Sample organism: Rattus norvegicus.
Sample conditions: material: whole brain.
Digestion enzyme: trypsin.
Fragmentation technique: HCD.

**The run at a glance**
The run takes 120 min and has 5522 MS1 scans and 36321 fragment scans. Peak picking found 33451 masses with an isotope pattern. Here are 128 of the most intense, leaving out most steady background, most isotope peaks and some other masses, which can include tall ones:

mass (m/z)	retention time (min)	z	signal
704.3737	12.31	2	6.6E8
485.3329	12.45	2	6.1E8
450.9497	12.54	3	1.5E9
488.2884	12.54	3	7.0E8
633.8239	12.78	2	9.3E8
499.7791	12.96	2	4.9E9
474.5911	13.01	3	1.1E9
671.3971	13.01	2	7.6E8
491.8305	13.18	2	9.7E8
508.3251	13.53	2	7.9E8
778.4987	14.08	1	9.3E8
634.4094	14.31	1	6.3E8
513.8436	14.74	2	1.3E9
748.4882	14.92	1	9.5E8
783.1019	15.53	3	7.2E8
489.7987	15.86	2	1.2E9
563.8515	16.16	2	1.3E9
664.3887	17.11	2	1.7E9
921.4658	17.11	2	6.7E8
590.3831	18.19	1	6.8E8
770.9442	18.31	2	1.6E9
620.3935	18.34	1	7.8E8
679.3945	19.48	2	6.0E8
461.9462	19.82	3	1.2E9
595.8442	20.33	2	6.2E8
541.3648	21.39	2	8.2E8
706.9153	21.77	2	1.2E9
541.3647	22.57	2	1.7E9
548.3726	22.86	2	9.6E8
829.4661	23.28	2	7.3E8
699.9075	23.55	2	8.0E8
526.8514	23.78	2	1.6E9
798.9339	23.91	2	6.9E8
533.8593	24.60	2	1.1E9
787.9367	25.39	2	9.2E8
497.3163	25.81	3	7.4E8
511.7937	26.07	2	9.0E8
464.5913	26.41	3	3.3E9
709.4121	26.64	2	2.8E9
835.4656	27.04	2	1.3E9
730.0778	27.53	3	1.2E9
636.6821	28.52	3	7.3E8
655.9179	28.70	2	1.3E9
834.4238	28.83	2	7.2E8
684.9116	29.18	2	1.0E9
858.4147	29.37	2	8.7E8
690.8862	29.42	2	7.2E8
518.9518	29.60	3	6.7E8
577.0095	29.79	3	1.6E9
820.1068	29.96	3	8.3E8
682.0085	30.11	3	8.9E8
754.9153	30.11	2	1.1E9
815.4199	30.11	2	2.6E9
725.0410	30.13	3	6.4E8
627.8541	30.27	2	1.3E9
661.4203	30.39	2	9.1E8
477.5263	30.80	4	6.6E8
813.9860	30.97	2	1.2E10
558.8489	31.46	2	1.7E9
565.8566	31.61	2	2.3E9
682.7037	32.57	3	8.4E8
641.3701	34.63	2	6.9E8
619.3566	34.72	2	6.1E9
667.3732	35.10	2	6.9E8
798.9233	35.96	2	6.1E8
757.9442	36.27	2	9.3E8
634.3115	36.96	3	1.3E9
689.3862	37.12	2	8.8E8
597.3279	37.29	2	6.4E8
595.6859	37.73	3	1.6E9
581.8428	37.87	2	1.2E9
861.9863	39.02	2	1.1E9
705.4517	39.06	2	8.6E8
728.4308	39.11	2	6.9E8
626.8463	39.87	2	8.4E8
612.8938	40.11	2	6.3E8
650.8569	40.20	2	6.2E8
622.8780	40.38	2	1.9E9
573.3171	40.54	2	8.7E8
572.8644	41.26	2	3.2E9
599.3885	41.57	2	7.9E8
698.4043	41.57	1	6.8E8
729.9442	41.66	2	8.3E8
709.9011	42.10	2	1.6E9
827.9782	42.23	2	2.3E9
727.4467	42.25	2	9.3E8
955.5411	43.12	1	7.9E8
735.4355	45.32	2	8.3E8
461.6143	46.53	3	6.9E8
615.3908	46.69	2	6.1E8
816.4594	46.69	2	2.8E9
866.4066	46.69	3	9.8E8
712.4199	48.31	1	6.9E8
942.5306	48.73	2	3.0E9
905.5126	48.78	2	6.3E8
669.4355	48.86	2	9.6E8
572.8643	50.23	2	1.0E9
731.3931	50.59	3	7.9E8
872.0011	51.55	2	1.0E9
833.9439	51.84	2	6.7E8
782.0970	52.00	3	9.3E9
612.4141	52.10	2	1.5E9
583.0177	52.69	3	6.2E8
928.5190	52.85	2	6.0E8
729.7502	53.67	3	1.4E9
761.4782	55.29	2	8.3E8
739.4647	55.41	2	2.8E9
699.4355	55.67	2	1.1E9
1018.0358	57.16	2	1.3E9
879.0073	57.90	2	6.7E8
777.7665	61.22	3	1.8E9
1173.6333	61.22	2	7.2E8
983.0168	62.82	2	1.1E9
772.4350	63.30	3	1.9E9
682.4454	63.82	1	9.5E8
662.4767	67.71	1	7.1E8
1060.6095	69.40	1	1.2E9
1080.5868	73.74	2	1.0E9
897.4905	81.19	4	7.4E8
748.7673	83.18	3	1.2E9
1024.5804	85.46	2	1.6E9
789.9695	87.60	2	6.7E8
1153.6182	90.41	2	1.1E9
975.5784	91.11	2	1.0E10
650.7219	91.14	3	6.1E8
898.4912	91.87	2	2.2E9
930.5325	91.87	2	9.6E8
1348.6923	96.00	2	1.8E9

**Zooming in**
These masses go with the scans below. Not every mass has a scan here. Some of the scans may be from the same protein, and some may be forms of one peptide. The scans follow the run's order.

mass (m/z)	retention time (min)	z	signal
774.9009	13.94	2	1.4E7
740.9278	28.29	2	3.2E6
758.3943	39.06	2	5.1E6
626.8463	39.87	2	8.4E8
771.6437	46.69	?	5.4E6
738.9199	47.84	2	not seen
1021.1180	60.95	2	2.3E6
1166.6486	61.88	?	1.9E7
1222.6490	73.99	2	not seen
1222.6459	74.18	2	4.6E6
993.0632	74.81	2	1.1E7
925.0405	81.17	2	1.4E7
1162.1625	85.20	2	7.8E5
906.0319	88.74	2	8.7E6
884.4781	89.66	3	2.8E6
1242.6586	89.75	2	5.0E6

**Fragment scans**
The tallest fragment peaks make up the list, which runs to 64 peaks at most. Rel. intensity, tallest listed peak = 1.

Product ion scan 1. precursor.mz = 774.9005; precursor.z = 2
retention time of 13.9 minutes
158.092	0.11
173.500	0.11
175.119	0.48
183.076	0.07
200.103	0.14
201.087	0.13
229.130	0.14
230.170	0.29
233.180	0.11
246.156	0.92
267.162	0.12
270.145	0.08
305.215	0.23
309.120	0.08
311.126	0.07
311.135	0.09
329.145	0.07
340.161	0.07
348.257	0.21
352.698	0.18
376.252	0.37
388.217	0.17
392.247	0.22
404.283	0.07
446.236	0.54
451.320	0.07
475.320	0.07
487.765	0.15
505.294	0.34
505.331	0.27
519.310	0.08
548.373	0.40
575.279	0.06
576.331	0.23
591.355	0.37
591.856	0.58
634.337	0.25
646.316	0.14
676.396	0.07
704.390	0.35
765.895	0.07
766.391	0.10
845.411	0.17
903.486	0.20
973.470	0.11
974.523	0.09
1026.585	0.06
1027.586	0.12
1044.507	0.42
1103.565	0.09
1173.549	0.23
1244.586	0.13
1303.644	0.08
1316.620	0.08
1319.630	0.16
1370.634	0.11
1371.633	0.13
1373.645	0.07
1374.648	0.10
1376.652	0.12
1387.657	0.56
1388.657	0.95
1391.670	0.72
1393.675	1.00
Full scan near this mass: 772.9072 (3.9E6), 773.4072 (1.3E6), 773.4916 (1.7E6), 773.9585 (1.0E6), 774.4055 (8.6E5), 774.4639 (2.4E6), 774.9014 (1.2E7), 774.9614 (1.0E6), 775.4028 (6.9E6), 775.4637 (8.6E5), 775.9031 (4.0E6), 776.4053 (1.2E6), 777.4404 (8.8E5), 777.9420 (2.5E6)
Interpretation: (tmtpro)-AEAQAQAEAEAR, probability 0.99
Protein: LIM domain 7 (Lmo7, A0ABK0LP56)
Annotated peaks: 158.09: y1-NH3; 175.12: y1; 229.13: y2-NH3; 246.16: y2; 305.22: tag ion; 311.14: internal EAQ-H2O; 329.15: internal EAQ; 348.26: a1; 376.25: b1; 446.24: y4; 505.29: b2; 575.28: y5; 576.33: b3; 646.32: y6; 676.40: a4; 704.39: b4; 765.90: precursor-H2O++; 766.39: precursor-NH3++; 845.41: y8; 903.49: b6; 973.47: y9; 974.52: b7; 1044.51: y10; 1103.57: b8; 1173.55: y11; 1303.64: b10

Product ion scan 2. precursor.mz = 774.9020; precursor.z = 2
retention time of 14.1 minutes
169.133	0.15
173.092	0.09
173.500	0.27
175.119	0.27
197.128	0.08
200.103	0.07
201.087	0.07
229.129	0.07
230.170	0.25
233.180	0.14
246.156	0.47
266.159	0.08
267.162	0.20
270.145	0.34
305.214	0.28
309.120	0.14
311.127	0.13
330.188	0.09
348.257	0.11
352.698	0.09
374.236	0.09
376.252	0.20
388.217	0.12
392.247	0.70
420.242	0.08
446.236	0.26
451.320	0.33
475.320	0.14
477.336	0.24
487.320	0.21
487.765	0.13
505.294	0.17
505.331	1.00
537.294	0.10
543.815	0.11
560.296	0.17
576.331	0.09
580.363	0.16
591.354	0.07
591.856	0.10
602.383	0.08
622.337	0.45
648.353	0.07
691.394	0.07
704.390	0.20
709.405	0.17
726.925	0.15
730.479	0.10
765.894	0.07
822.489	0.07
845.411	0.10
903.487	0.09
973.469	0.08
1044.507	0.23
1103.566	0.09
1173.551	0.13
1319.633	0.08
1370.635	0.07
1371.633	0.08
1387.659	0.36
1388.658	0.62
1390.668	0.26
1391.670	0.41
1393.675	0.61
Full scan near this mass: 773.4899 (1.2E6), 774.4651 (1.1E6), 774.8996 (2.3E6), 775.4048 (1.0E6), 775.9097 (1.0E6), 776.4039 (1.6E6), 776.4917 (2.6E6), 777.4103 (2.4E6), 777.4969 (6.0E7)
The same precursor as scan 1 and at about the same time. Shared peaks include scan 1's b8, y1, y2, y4, y8, y9, y10 and y11.
Interpretation: (tmtpro)-AEAQAQAEAEAR, probability 0.99
Protein: LIM domain 7 (Lmo7, A0ABK0LP56)
Annotated peaks: 175.12: y1; 229.13: y2-NH3; 246.16: y2; 305.21: tag ion; 348.26: a1; 376.25: b1; 446.24: y4; 505.29: b2; 576.33: b3; 704.39: b4; 765.89: precursor-H2O++; 845.41: y8; 903.49: b6; 973.47: y9; 1044.51: y10; 1103.57: b8; 1173.55: y11

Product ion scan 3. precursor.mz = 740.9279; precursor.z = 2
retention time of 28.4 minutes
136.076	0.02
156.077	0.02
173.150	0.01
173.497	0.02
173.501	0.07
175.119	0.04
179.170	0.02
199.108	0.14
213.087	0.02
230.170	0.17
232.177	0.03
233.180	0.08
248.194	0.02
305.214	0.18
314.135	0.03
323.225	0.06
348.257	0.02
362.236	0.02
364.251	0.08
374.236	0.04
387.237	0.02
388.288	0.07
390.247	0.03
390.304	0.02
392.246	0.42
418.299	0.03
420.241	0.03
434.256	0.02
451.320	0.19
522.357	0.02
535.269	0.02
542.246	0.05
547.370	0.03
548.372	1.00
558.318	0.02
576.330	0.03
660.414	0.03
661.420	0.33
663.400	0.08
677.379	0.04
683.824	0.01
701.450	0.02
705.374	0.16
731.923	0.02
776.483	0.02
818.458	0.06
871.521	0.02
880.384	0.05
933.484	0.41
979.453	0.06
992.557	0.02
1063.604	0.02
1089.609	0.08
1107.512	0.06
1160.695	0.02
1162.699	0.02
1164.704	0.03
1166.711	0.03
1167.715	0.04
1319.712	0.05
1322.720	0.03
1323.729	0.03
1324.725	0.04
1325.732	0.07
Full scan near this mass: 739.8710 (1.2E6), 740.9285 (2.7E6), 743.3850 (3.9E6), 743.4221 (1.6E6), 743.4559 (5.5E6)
Interpretation: (tmtpro)-SPSEIDPK(tmtpro), probability 0.99
Protein: Constitutive coactivator of peroxisome proliferator-activated receptor gamma (Fam120b, A0A0G2K8J8)
Annotated peaks: 213.09: internal DP; 305.21: tag ion; 314.14: internal PSE; 364.25: a1; 392.25: b1; 451.32: y1; 542.25: internal PSEID; 548.37: y2; 558.32: b3-H2O; 576.33: b3; 663.40: y3; 677.38: a4; 705.37: b4; 731.92: precursor-H2O++; 776.48: y4; 818.46: b5; 933.48: b6; 992.56: y6; 1089.61: y7

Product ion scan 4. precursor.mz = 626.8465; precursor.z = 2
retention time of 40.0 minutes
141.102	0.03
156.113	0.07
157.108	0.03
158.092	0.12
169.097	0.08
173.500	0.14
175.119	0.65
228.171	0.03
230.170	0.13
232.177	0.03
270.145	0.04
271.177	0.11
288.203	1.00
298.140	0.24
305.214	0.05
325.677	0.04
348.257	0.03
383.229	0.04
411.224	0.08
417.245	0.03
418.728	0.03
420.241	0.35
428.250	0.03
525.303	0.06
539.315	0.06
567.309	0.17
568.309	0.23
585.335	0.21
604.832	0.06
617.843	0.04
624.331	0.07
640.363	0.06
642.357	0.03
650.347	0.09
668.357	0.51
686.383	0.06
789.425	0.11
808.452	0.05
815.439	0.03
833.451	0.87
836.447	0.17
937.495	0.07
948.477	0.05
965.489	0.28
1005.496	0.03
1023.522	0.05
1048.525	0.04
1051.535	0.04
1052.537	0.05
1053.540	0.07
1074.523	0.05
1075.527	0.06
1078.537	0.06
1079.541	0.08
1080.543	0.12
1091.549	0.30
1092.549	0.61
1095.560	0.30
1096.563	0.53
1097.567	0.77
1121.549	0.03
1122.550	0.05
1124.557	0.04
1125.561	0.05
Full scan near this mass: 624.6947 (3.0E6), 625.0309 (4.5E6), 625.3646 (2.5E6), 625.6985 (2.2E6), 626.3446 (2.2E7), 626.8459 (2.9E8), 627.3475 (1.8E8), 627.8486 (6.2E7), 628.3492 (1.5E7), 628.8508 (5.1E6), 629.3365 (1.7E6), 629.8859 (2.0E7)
Interpretation: (tmtpro)-DFTPAELR, probability 0.99
Protein: Membrane-associated progesterone receptor component 1 (Pgrmc1, P70580)
Annotated peaks: 141.10: internal PA-CO; 157.11: y1-H2O; 158.09: y1-NH3; 169.10: internal PA; 175.12: y1; 270.15: internal TPA; 271.18: y2-NH3; 288.20: y2; 298.14: internal PAE; 305.21: tag ion; 411.22: internal PAEL; 417.25: y3; 420.24: b1; 539.32: a2; 567.31: b2; 568.31: y5-NH3; 585.34: y5; 617.84: precursor-H2O++; 640.36: a3; 650.35: b3-H2O; 668.36: b3; 686.38: y6; 808.45: a5; 815.44: y7-H2O; 833.45: y7; 836.45: b5; 937.50: a6; 965.49: b6

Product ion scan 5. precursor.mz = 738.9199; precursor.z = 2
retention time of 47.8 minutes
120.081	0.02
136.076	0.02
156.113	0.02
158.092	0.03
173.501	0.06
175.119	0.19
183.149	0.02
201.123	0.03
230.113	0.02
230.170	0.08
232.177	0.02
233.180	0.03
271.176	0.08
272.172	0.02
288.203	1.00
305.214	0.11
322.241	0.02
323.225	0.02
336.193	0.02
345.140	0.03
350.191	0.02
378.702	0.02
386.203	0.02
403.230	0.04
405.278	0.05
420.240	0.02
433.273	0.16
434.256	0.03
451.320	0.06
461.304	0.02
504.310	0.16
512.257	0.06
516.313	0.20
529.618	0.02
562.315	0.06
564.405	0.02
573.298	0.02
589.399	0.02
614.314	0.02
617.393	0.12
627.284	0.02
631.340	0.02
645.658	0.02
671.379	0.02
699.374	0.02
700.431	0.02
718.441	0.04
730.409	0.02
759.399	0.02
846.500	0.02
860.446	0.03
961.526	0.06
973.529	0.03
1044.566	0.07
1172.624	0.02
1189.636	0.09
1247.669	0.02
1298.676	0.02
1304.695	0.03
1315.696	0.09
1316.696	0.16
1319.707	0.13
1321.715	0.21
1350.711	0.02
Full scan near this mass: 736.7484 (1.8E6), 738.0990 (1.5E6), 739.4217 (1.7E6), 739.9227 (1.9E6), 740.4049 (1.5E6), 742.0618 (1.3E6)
Interpretation: (tmtpro)-QAITQDLDLR, probability 0.99
Protein: Reelin (Reln, P58751)
Annotated peaks: 158.09: y1-NH3; 175.12: y1; 230.11: internal TQ; 271.18: y2-NH3; 288.20: y2; 305.21: tag ion; 345.14: internal TQD; 386.20: y3-NH3; 403.23: y3; 405.28: a1; 433.27: b1; 504.31: b2; 516.31: y4; 589.40: a3; 614.31: y5-NH3; 617.39: b3; 631.34: y5; 700.43: b4-H2O; 718.44: b4; 730.41: precursor-NH3++; 759.40: y6; 846.50: b5; 860.45: y7; 961.53: b6; 973.53: y8; 1044.57: y9; 1189.64: b8

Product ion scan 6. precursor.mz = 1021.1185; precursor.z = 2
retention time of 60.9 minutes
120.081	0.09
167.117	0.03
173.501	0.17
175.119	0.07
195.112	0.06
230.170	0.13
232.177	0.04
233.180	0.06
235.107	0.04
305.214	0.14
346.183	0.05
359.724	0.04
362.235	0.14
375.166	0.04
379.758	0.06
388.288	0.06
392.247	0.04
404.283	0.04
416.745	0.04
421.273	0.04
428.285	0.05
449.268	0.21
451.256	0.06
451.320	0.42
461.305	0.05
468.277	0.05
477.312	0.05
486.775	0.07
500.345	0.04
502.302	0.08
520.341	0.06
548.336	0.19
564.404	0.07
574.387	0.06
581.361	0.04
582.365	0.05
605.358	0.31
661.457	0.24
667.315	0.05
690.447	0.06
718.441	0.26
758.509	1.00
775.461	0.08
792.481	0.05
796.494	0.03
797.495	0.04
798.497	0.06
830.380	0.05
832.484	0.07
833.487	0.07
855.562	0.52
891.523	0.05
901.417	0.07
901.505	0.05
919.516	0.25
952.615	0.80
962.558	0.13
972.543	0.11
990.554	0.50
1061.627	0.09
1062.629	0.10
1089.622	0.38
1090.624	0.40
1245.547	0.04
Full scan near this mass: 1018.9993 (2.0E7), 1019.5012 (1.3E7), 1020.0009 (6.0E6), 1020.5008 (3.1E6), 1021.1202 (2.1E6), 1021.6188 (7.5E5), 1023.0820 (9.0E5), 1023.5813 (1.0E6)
Interpretation: (tmtpro)-GSVGIGGSAVPPPPIK(tmtpro), probability 0.99
Protein: YTH domain-containing family protein (Ythdf3, A6IH99)
Annotated peaks: 167.12: internal PP-CO; 195.11: internal PP; 305.21: tag ion; 362.24: b1; 421.27: a2; 449.27: b2; 451.32: y1; 502.30: internal PPPPI; 520.34: a3; 548.34: b3; 564.40: y2; 605.36: b4; 661.46: y3; 690.45: a5; 718.44: b5; 758.51: y4; 775.46: b6; 832.48: b7; 855.56: y5; 891.52: a8; 901.51: b8-H2O; 919.52: b8; 952.62: y6; 962.56: a9; 972.54: b9-H2O; 990.55: b9; 1061.63: a10; 1062.63: a10 M+1; 1089.62: b10; 1090.62: b10 M+1

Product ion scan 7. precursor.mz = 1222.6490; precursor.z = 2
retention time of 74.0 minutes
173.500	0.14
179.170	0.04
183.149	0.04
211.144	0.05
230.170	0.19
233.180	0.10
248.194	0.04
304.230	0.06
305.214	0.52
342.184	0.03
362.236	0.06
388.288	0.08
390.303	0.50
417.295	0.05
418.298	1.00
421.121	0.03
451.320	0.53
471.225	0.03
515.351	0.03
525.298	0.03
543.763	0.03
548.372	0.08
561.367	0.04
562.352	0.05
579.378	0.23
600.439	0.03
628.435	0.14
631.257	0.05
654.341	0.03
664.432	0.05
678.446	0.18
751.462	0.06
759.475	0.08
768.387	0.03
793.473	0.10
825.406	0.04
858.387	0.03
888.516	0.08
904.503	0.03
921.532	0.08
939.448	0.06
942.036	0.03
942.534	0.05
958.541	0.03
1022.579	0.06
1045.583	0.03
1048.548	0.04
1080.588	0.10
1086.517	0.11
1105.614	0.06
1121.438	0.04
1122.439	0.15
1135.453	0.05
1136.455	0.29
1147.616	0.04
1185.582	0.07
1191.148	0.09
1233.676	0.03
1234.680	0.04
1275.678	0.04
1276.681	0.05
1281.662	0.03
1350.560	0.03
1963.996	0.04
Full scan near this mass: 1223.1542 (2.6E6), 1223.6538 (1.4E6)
Interpretation: (tmtpro)-LPLMEC(cam)VQM(ox)TQDVQK(tmtpro), probability 0.99
Protein: ATP-dependent 6-phosphofructokinase, platelet type (Pfkp, P47860)
Annotated peaks: 183.15: internal PL-CO; 211.14: internal PL; 305.21: tag ion; 342.18: internal PLM; 390.30: a1; 418.30: b1; 421.12: internal MEC(cam); 451.32: y1; 471.23: internal PLME; 515.35: b2; 561.37: y2-H2O; 562.35: y2-NH3; 579.38: y2; 600.44: a3; 628.44: b3; 631.26: internal PLMEC(cam); 678.45: y3; 759.48: b4; 793.47: y4; 888.52: b5; 904.50: y5-NH3; 921.53: y5; 1022.58: y6; 1048.55: b6; 1105.61: y7-CH4SO; 1147.62: b7; 1233.68: y8-CH4SO; 1234.68: y8-CH4SO M+1; 1275.68: b8; 1276.68: b8 M+1

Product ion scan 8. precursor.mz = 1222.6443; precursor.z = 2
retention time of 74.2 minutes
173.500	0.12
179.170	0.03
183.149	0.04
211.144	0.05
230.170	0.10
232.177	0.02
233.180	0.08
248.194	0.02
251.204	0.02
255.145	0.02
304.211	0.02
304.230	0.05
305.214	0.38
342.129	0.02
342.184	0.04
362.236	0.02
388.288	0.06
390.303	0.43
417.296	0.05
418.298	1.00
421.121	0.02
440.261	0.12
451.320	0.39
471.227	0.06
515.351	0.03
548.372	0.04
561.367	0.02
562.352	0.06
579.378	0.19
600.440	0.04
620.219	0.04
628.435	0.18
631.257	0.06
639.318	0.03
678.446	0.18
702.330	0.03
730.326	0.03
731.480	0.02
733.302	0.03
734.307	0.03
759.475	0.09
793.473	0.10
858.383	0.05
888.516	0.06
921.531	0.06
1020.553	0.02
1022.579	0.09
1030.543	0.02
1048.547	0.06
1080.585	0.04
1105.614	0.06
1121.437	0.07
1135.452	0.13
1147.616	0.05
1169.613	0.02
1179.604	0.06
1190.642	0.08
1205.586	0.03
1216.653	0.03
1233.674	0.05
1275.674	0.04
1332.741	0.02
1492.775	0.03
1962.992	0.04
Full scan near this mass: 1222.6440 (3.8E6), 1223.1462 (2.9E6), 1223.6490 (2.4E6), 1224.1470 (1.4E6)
The same precursor as scan 7 and at about the same time. Shared peaks include scan 7's b7, b8, y1, y2, y3, y4, y5 and y6.
Interpretation: (tmtpro)-LPLMEC(cam)VQM(ox)TQDVQK(tmtpro), probability 0.99
Protein: ATP-dependent 6-phosphofructokinase, platelet type (Pfkp, P47860)
Annotated peaks: 183.15: internal PL-CO; 211.14: internal PL; 305.21: tag ion; 342.18: internal PLM; 390.30: a1; 418.30: b1; 421.12: internal MEC(cam); 451.32: y1; 471.23: internal PLME; 515.35: b2; 561.37: y2-H2O; 562.35: y2-NH3; 579.38: y2; 600.44: a3; 628.44: b3; 631.26: internal PLMEC(cam); 678.45: y3; 730.33: internal PLMEC(cam)V; 731.48: a4; 759.48: b4; 793.47: y4; 888.52: b5; 921.53: y5; 1020.55: a6; 1022.58: y6; 1030.54: b6-H2O; 1048.55: b6; 1105.61: y7-CH4SO; 1147.62: b7; 1169.61: y7; 1190.64: precursor-CH4SO++; 1233.67: y8-CH4SO; 1275.67: b8; 1332.74: y9-CH4SO; 1492.78: y10-CH4SO; 1962.99: y14-CH4SO

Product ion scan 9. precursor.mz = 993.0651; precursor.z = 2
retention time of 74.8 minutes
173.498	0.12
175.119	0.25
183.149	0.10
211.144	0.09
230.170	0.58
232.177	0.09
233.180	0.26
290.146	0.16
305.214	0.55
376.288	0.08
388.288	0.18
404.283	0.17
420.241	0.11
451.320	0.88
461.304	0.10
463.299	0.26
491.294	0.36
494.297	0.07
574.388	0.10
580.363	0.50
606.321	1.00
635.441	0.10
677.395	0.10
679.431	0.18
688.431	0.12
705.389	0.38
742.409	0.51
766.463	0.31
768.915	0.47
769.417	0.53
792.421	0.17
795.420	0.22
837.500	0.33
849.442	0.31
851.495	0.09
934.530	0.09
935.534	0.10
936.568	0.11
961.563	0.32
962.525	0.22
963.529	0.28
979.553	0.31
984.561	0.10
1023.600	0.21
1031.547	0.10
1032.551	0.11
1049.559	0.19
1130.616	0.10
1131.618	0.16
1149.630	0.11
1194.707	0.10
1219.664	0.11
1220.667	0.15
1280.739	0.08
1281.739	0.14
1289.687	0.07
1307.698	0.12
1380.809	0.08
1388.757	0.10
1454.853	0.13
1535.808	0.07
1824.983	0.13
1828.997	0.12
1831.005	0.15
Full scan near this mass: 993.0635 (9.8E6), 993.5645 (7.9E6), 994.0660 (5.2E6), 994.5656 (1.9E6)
Interpretation: (tmtpro)-WDVSGISVASVEK(tmtpro), probability 0.99
Protein: LIM domain 7 (Lmo7, A0ABK0LP56)
Annotated peaks: 305.21: tag ion; 451.32: y1; 463.30: a1; 491.29: b1; 580.36: y2; 606.32: b2; 677.40: a3; 679.43: y3; 705.39: b3; 766.46: y4; 792.42: b4; 837.50: y5; 849.44: b5; 934.53: a6; 935.53: a6 M+1; 936.57: y6; 962.53: b6; 1023.60: y7; 1031.55: b7-H2O; 1032.55: b7-H2O M+1; 1049.56: b7; 1130.62: b8-H2O; 1219.66: b9; 1220.67: b9 M+1; 1280.74: y10

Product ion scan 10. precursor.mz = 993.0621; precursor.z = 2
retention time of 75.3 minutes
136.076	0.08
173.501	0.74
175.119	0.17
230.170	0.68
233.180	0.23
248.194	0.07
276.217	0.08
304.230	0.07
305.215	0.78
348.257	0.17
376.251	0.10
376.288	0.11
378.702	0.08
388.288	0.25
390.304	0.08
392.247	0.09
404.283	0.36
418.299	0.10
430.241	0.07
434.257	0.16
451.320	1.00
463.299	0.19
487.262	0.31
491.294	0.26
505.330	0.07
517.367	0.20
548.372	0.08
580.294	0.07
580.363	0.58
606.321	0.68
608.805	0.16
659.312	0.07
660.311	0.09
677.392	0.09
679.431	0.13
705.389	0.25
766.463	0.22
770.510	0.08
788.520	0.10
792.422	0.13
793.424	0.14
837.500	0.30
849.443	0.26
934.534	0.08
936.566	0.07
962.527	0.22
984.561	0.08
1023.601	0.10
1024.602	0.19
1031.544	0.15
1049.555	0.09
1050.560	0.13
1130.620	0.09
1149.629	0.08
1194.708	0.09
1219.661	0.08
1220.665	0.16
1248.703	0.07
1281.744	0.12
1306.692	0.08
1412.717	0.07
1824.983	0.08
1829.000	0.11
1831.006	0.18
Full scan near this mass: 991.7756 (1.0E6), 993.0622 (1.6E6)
Same precursor as scan 9. Recurring here: scan 9's b9, y1, y2, y3, y4, y5, y6 and y7.
Interpretation: (tmtpro)-WDVSGISVASVEK(tmtpro), probability 0.99
Protein: LIM domain 7 (Lmo7, A0ABK0LP56)
Annotated peaks: 305.22: tag ion; 451.32: y1; 463.30: a1; 491.29: b1; 580.36: y2; 606.32: b2; 677.39: a3; 679.43: y3; 705.39: b3; 766.46: y4; 792.42: b4; 837.50: y5; 849.44: b5; 934.53: a6; 936.57: y6; 962.53: b6; 1023.60: y7; 1031.54: b7-H2O; 1049.56: b7; 1130.62: b8-H2O; 1219.66: b9; 1306.69: b10

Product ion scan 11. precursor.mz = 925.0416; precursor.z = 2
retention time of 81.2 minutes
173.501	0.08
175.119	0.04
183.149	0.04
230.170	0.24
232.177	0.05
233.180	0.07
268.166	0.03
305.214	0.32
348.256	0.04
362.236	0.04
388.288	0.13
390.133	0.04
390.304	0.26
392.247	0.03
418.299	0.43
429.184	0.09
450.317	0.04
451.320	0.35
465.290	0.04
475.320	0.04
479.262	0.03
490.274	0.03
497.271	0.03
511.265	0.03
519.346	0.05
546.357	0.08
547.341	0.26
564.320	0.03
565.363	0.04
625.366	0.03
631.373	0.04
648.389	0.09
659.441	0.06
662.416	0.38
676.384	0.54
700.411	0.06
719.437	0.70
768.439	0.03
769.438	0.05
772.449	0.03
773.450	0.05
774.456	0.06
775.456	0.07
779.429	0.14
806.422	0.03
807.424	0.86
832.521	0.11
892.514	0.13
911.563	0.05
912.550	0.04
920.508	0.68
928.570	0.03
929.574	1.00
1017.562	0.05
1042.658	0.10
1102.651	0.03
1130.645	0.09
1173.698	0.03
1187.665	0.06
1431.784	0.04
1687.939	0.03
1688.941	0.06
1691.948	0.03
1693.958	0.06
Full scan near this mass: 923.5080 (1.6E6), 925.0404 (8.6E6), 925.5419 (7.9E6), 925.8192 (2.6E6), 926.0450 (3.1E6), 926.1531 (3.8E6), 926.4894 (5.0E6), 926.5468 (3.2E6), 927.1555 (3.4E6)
Interpretation: (tmtpro)-IEEMLPLGPNK(tmtpro), probability 0.99
Protein: Constitutive coactivator of peroxisome proliferator-activated receptor gamma (Fam120b, A0A0G2K8J8)
Annotated peaks: 268.17: internal PLG; 305.21: tag ion; 390.13: internal EEM; 390.30: a1; 418.30: b1; 451.32: y1; 465.29: y6++; 479.26: internal PLGPN; 519.35: a2; 547.34: b2; 565.36: y2; 648.39: a3; 662.42: y3; 676.38: b3; 719.44: y4; 779.43: a4; 807.42: b4; 832.52: y5; 892.51: a5; 912.55: y6-NH3; 920.51: b5; 929.57: y6; 1017.56: b6; 1042.66: y7; 1102.65: a7; 1130.65: b7; 1173.70: y8; 1187.67: b8; 1431.78: y10

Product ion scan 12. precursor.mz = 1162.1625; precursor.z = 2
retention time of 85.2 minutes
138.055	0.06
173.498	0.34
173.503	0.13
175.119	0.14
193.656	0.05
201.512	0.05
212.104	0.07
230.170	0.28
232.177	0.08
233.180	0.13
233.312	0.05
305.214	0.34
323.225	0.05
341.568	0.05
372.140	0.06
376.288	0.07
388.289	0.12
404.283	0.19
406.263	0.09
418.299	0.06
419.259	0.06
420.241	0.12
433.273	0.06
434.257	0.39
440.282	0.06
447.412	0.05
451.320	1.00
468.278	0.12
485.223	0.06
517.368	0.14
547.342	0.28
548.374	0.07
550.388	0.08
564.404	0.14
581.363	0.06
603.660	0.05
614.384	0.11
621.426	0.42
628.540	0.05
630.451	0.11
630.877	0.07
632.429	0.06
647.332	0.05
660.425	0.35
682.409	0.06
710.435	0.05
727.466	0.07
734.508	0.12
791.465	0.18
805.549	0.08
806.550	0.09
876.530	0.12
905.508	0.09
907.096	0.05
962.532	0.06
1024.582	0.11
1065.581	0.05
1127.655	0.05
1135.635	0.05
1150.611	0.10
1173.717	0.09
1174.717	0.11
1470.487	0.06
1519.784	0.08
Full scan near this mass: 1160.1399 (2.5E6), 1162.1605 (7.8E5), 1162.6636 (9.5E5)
Interpretation: (tmtpro)-ELLMNGTSPAAEAIGLK(tmtpro), probability 0.99
Protein: Double-stranded RNA-binding protein Staufen homolog 2 (Stau2, Q68SB1)
Annotated peaks: 305.21: tag ion; 406.26: a1; 434.26: b1; 451.32: y1; 547.34: b2; 564.40: y2; 621.43: y3; 630.88: y10++; 632.43: a3; 660.43: b3; 734.51: y4; 791.47: b4; 805.55: y5; 905.51: b5; 962.53: b6; 1150.61: b8; 1173.72: y9; 1174.72: y9 M+1

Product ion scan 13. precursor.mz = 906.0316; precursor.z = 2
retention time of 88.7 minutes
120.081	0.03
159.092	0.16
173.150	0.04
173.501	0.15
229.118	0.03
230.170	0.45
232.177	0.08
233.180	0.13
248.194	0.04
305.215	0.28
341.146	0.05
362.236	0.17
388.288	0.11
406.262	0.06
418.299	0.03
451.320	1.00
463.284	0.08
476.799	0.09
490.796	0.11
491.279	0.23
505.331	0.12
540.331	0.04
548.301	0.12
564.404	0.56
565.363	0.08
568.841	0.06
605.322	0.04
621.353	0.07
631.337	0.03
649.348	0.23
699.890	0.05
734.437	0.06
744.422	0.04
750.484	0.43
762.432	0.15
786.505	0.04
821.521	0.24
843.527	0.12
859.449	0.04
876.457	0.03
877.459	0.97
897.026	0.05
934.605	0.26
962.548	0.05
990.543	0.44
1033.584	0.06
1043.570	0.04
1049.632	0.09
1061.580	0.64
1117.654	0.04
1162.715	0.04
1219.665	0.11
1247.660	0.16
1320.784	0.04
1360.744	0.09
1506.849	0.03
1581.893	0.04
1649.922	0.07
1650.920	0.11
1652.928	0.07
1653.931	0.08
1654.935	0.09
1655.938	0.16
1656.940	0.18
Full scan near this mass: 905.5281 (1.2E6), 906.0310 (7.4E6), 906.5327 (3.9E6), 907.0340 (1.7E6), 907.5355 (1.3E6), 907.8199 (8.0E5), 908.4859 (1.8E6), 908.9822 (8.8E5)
Interpretation: (tmtpro)-GEGTLDLAWLK(tmtpro), probability 0.99
Protein: Plexin-A4 (Plxna4, D3ZES7)
Annotated peaks: 159.09: immonium W; 229.12: internal LD; 305.22: tag ion; 362.24: b1; 451.32: y1; 463.28: a2; 491.28: b2; 548.30: b3; 564.40: y2; 621.35: a4; 631.34: b4-H2O; 649.35: b4; 734.44: a5; 744.42: b5-H2O; 750.48: y3; 762.43: b5; 821.52: y4; 859.45: b6-H2O; 877.46: b6; 897.03: precursor-H2O++; 934.61: y5; 962.55: a7; 990.54: b7; 1033.58: a8; 1043.57: b8-H2O; 1049.63: y6; 1061.58: b8; 1162.72: y7; 1219.67: a9; 1247.66: b9; 1320.78: y9; 1360.74: b10

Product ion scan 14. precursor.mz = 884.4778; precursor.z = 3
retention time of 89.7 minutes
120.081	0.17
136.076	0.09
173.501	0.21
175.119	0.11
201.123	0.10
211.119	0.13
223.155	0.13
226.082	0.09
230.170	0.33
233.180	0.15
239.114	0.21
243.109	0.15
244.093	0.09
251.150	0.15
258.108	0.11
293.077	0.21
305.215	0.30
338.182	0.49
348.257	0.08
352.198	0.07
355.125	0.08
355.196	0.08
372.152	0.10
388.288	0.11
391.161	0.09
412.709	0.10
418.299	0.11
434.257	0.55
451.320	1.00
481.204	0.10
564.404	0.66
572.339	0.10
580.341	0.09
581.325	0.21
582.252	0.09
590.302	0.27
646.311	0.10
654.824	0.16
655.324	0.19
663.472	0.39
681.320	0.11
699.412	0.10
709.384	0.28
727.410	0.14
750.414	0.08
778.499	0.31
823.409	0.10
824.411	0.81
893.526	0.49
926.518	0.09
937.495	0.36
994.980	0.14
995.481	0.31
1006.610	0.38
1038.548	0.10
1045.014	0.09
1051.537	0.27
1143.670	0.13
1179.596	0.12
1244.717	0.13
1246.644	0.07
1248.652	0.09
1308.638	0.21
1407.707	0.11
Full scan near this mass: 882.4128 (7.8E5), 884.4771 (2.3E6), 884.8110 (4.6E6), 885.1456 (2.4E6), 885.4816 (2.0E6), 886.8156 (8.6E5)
Interpretation: (tmtpro)-EFQDLNQEVTHLDDVLK(tmtpro), probability 0.99
Protein: Rho family-interacting cell polarization regulator 2 (Ripor2, Q7TP54)
Annotated peaks: 120.08: immonium F; 201.12: internal VT; 211.12: internal TH-CO; 223.16: internal HL-CO; 239.11: internal TH; 243.11: internal NQ; 244.09: internal QD; 251.15: internal HL; 258.11: internal QE; 305.22: tag ion; 338.18: internal VTH; 352.20: internal THL; 372.15: internal NQE; 391.16: internal FQD; 434.26: b1; 451.32: y1; 481.20: internal HLDD; 564.40: y2; 572.34: y7++; 581.33: b2; 663.47: y3; 709.38: b3; 778.50: y4; 823.41: b11++; 824.41: b4; 893.53: y5; 937.50: b5; 994.98: b14++; 995.48: b14++ M+1; 1006.61: y6; 1051.54: b6; 1143.67: y7; 1179.60: b7; 1244.72: y8; 1308.64: b8; 1407.71: b9

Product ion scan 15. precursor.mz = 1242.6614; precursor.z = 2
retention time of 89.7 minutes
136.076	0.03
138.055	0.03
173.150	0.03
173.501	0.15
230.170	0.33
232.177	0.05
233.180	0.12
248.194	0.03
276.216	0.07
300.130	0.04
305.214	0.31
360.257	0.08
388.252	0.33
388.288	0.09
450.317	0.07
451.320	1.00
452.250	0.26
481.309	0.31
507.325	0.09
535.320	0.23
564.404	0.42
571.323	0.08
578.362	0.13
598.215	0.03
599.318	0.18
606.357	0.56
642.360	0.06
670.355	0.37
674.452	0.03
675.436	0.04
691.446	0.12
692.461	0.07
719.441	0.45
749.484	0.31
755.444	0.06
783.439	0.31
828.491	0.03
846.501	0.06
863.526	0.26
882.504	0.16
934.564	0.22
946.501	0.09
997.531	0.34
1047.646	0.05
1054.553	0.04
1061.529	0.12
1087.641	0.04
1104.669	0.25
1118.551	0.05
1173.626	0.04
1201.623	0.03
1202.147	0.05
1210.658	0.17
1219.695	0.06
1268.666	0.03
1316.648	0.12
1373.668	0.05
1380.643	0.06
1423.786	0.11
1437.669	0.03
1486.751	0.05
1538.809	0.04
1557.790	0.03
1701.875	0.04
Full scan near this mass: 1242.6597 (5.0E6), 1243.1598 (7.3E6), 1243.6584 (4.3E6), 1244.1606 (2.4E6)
Interpretation: (tmtpro)-M(ox)FAIYDGFDGLANGQIK(tmtpro), probability 0.99
Protein: ATP-dependent 6-phosphofructokinase, platelet type (Pfkp, P47860)
Annotated peaks: 136.08: immonium Y; 300.13: internal NGQ; 305.21: tag ion; 451.32: y1; 452.25: b1; 535.32: b2-CH4SO; 564.40: y2; 571.32: a2; 599.32: b2; 606.36: b3-CH4SO; 642.36: a3; 670.36: b3; 674.45: y3-H2O; 675.44: y3-NH3; 692.46: y3; 719.44: b4-CH4SO; 749.48: y4; 755.44: a4; 783.44: b4; 846.50: y5-NH3; 863.53: y5; 882.50: b5-CH4SO; 934.56: y6; 946.50: b5; 997.53: b6-CH4SO; 1047.65: y7; 1054.55: b7-CH4SO; 1061.53: b6; 1087.64: y8-NH3; 1104.67: y8; 1118.55: b7; 1201.62: b8-CH4SO; 1210.66: precursor-CH4SO++; 1219.70: y9; 1316.65: b9-CH4SO; 1373.67: b10-CH4SO; 1380.64: b9; 1423.79: y11; 1437.67: b10; 1486.75: b11-CH4SO; 1538.81: y12; 1557.79: b12-CH4SO; 1701.88: y13

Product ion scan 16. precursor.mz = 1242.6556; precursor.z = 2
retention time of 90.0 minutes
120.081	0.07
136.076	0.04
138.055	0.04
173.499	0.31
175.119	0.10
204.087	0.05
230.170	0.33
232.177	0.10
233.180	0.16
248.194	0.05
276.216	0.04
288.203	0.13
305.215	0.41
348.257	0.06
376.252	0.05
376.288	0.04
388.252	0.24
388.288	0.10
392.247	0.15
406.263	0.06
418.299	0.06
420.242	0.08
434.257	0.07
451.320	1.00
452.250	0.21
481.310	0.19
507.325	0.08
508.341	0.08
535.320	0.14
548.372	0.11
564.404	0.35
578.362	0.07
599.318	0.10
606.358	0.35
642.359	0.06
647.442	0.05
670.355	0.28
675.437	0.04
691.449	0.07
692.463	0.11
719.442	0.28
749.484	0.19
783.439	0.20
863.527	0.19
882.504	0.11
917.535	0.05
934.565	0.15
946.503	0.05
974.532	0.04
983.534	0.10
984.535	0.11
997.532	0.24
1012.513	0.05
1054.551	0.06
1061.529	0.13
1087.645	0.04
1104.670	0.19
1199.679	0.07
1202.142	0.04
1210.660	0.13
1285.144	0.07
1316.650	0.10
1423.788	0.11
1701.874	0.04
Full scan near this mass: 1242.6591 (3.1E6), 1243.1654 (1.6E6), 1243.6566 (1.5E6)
Same precursor as scan 15 and at about the same time. The peaks in common include scan 15's y2, y3, y4, y5, y6, y8, y11 and y13.
Interpretation: (tmtpro)-M(ox)FAIYDGFDGLANGQIK(tmtpro), probability 0.99
Protein: ATP-dependent 6-phosphofructokinase, platelet type (Pfkp, P47860)
Annotated peaks: 120.08: immonium F; 136.08: immonium Y; 305.22: tag ion; 451.32: y1; 452.25: b1; 535.32: b2-CH4SO; 564.40: y2; 599.32: b2; 606.36: b3-CH4SO; 642.36: a3; 670.36: b3; 675.44: y3-NH3; 692.46: y3; 719.44: b4-CH4SO; 749.48: y4; 783.44: b4; 863.53: y5; 882.50: b5-CH4SO; 917.54: y6-NH3; 934.57: y6; 946.50: b5; 997.53: b6-CH4SO; 1054.55: b7-CH4SO; 1061.53: b6; 1087.65: y8-NH3; 1104.67: y8; 1210.66: precursor-CH4SO++; 1316.65: b9-CH4SO; 1423.79: y11; 1701.87: y13

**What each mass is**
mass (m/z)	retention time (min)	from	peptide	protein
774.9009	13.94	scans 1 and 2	(tmtpro)-AEAQAQAEAEAR	Lmo7
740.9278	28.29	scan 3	(tmtpro)-SPSEIDPK(tmtpro)	Fam120b
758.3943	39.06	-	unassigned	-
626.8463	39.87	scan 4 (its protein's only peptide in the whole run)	(tmtpro)-DFTPAELR	Pgrmc1 (rests on one peptide)
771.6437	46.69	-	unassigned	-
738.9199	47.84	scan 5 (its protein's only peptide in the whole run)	(tmtpro)-QAITQDLDLR	Reln (rests on one peptide)
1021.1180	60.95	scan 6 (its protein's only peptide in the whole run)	(tmtpro)-GSVGIGGSAVPPPPIK(tmtpro)	Ythdf3 (rests on one peptide)
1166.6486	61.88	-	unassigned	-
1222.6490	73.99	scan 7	(tmtpro)-LPLMEC(cam)VQM(ox)TQDVQK(tmtpro)	Pfkp
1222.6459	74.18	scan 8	(tmtpro)-LPLMEC(cam)VQM(ox)TQDVQK(tmtpro)	Pfkp
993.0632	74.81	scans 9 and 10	(tmtpro)-WDVSGISVASVEK(tmtpro)	Lmo7
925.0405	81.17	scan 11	(tmtpro)-IEEMLPLGPNK(tmtpro)	Fam120b
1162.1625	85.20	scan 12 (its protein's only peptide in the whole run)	(tmtpro)-ELLMNGTSPAAEAIGLK(tmtpro)	Stau2 (rests on one peptide)
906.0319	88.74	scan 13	(tmtpro)-GEGTLDLAWLK(tmtpro)	Plxna4
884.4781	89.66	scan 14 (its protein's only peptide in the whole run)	(tmtpro)-EFQDLNQEVTHLDDVLK(tmtpro)	Ripor2 (rests on one peptide)
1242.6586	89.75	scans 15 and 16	(tmtpro)-M(ox)FAIYDGFDGLANGQIK(tmtpro)	Pfkp

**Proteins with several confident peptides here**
- Scans 1, 2, 9 and 10: 2 peptides of LIM domain 7 (Lmo7, A0ABK0LP56). These scans cover residues 1088-1100 and 1413-1424 of its 1729 residues.
- Scans 3 and 11: 2 peptides of Constitutive coactivator of peroxisome proliferator-activated receptor gamma (Fam120b, A0A0G2K8J8). These scans cover residues 284-294 and 410-417 of its 789 residues.
- Scans 7, 8, 15 and 16: 2 peptides of ATP-dependent 6-phosphofructokinase, platelet type (Pfkp, P47860). These scans cover residues 355-369 and 443-459 of its 788 residues.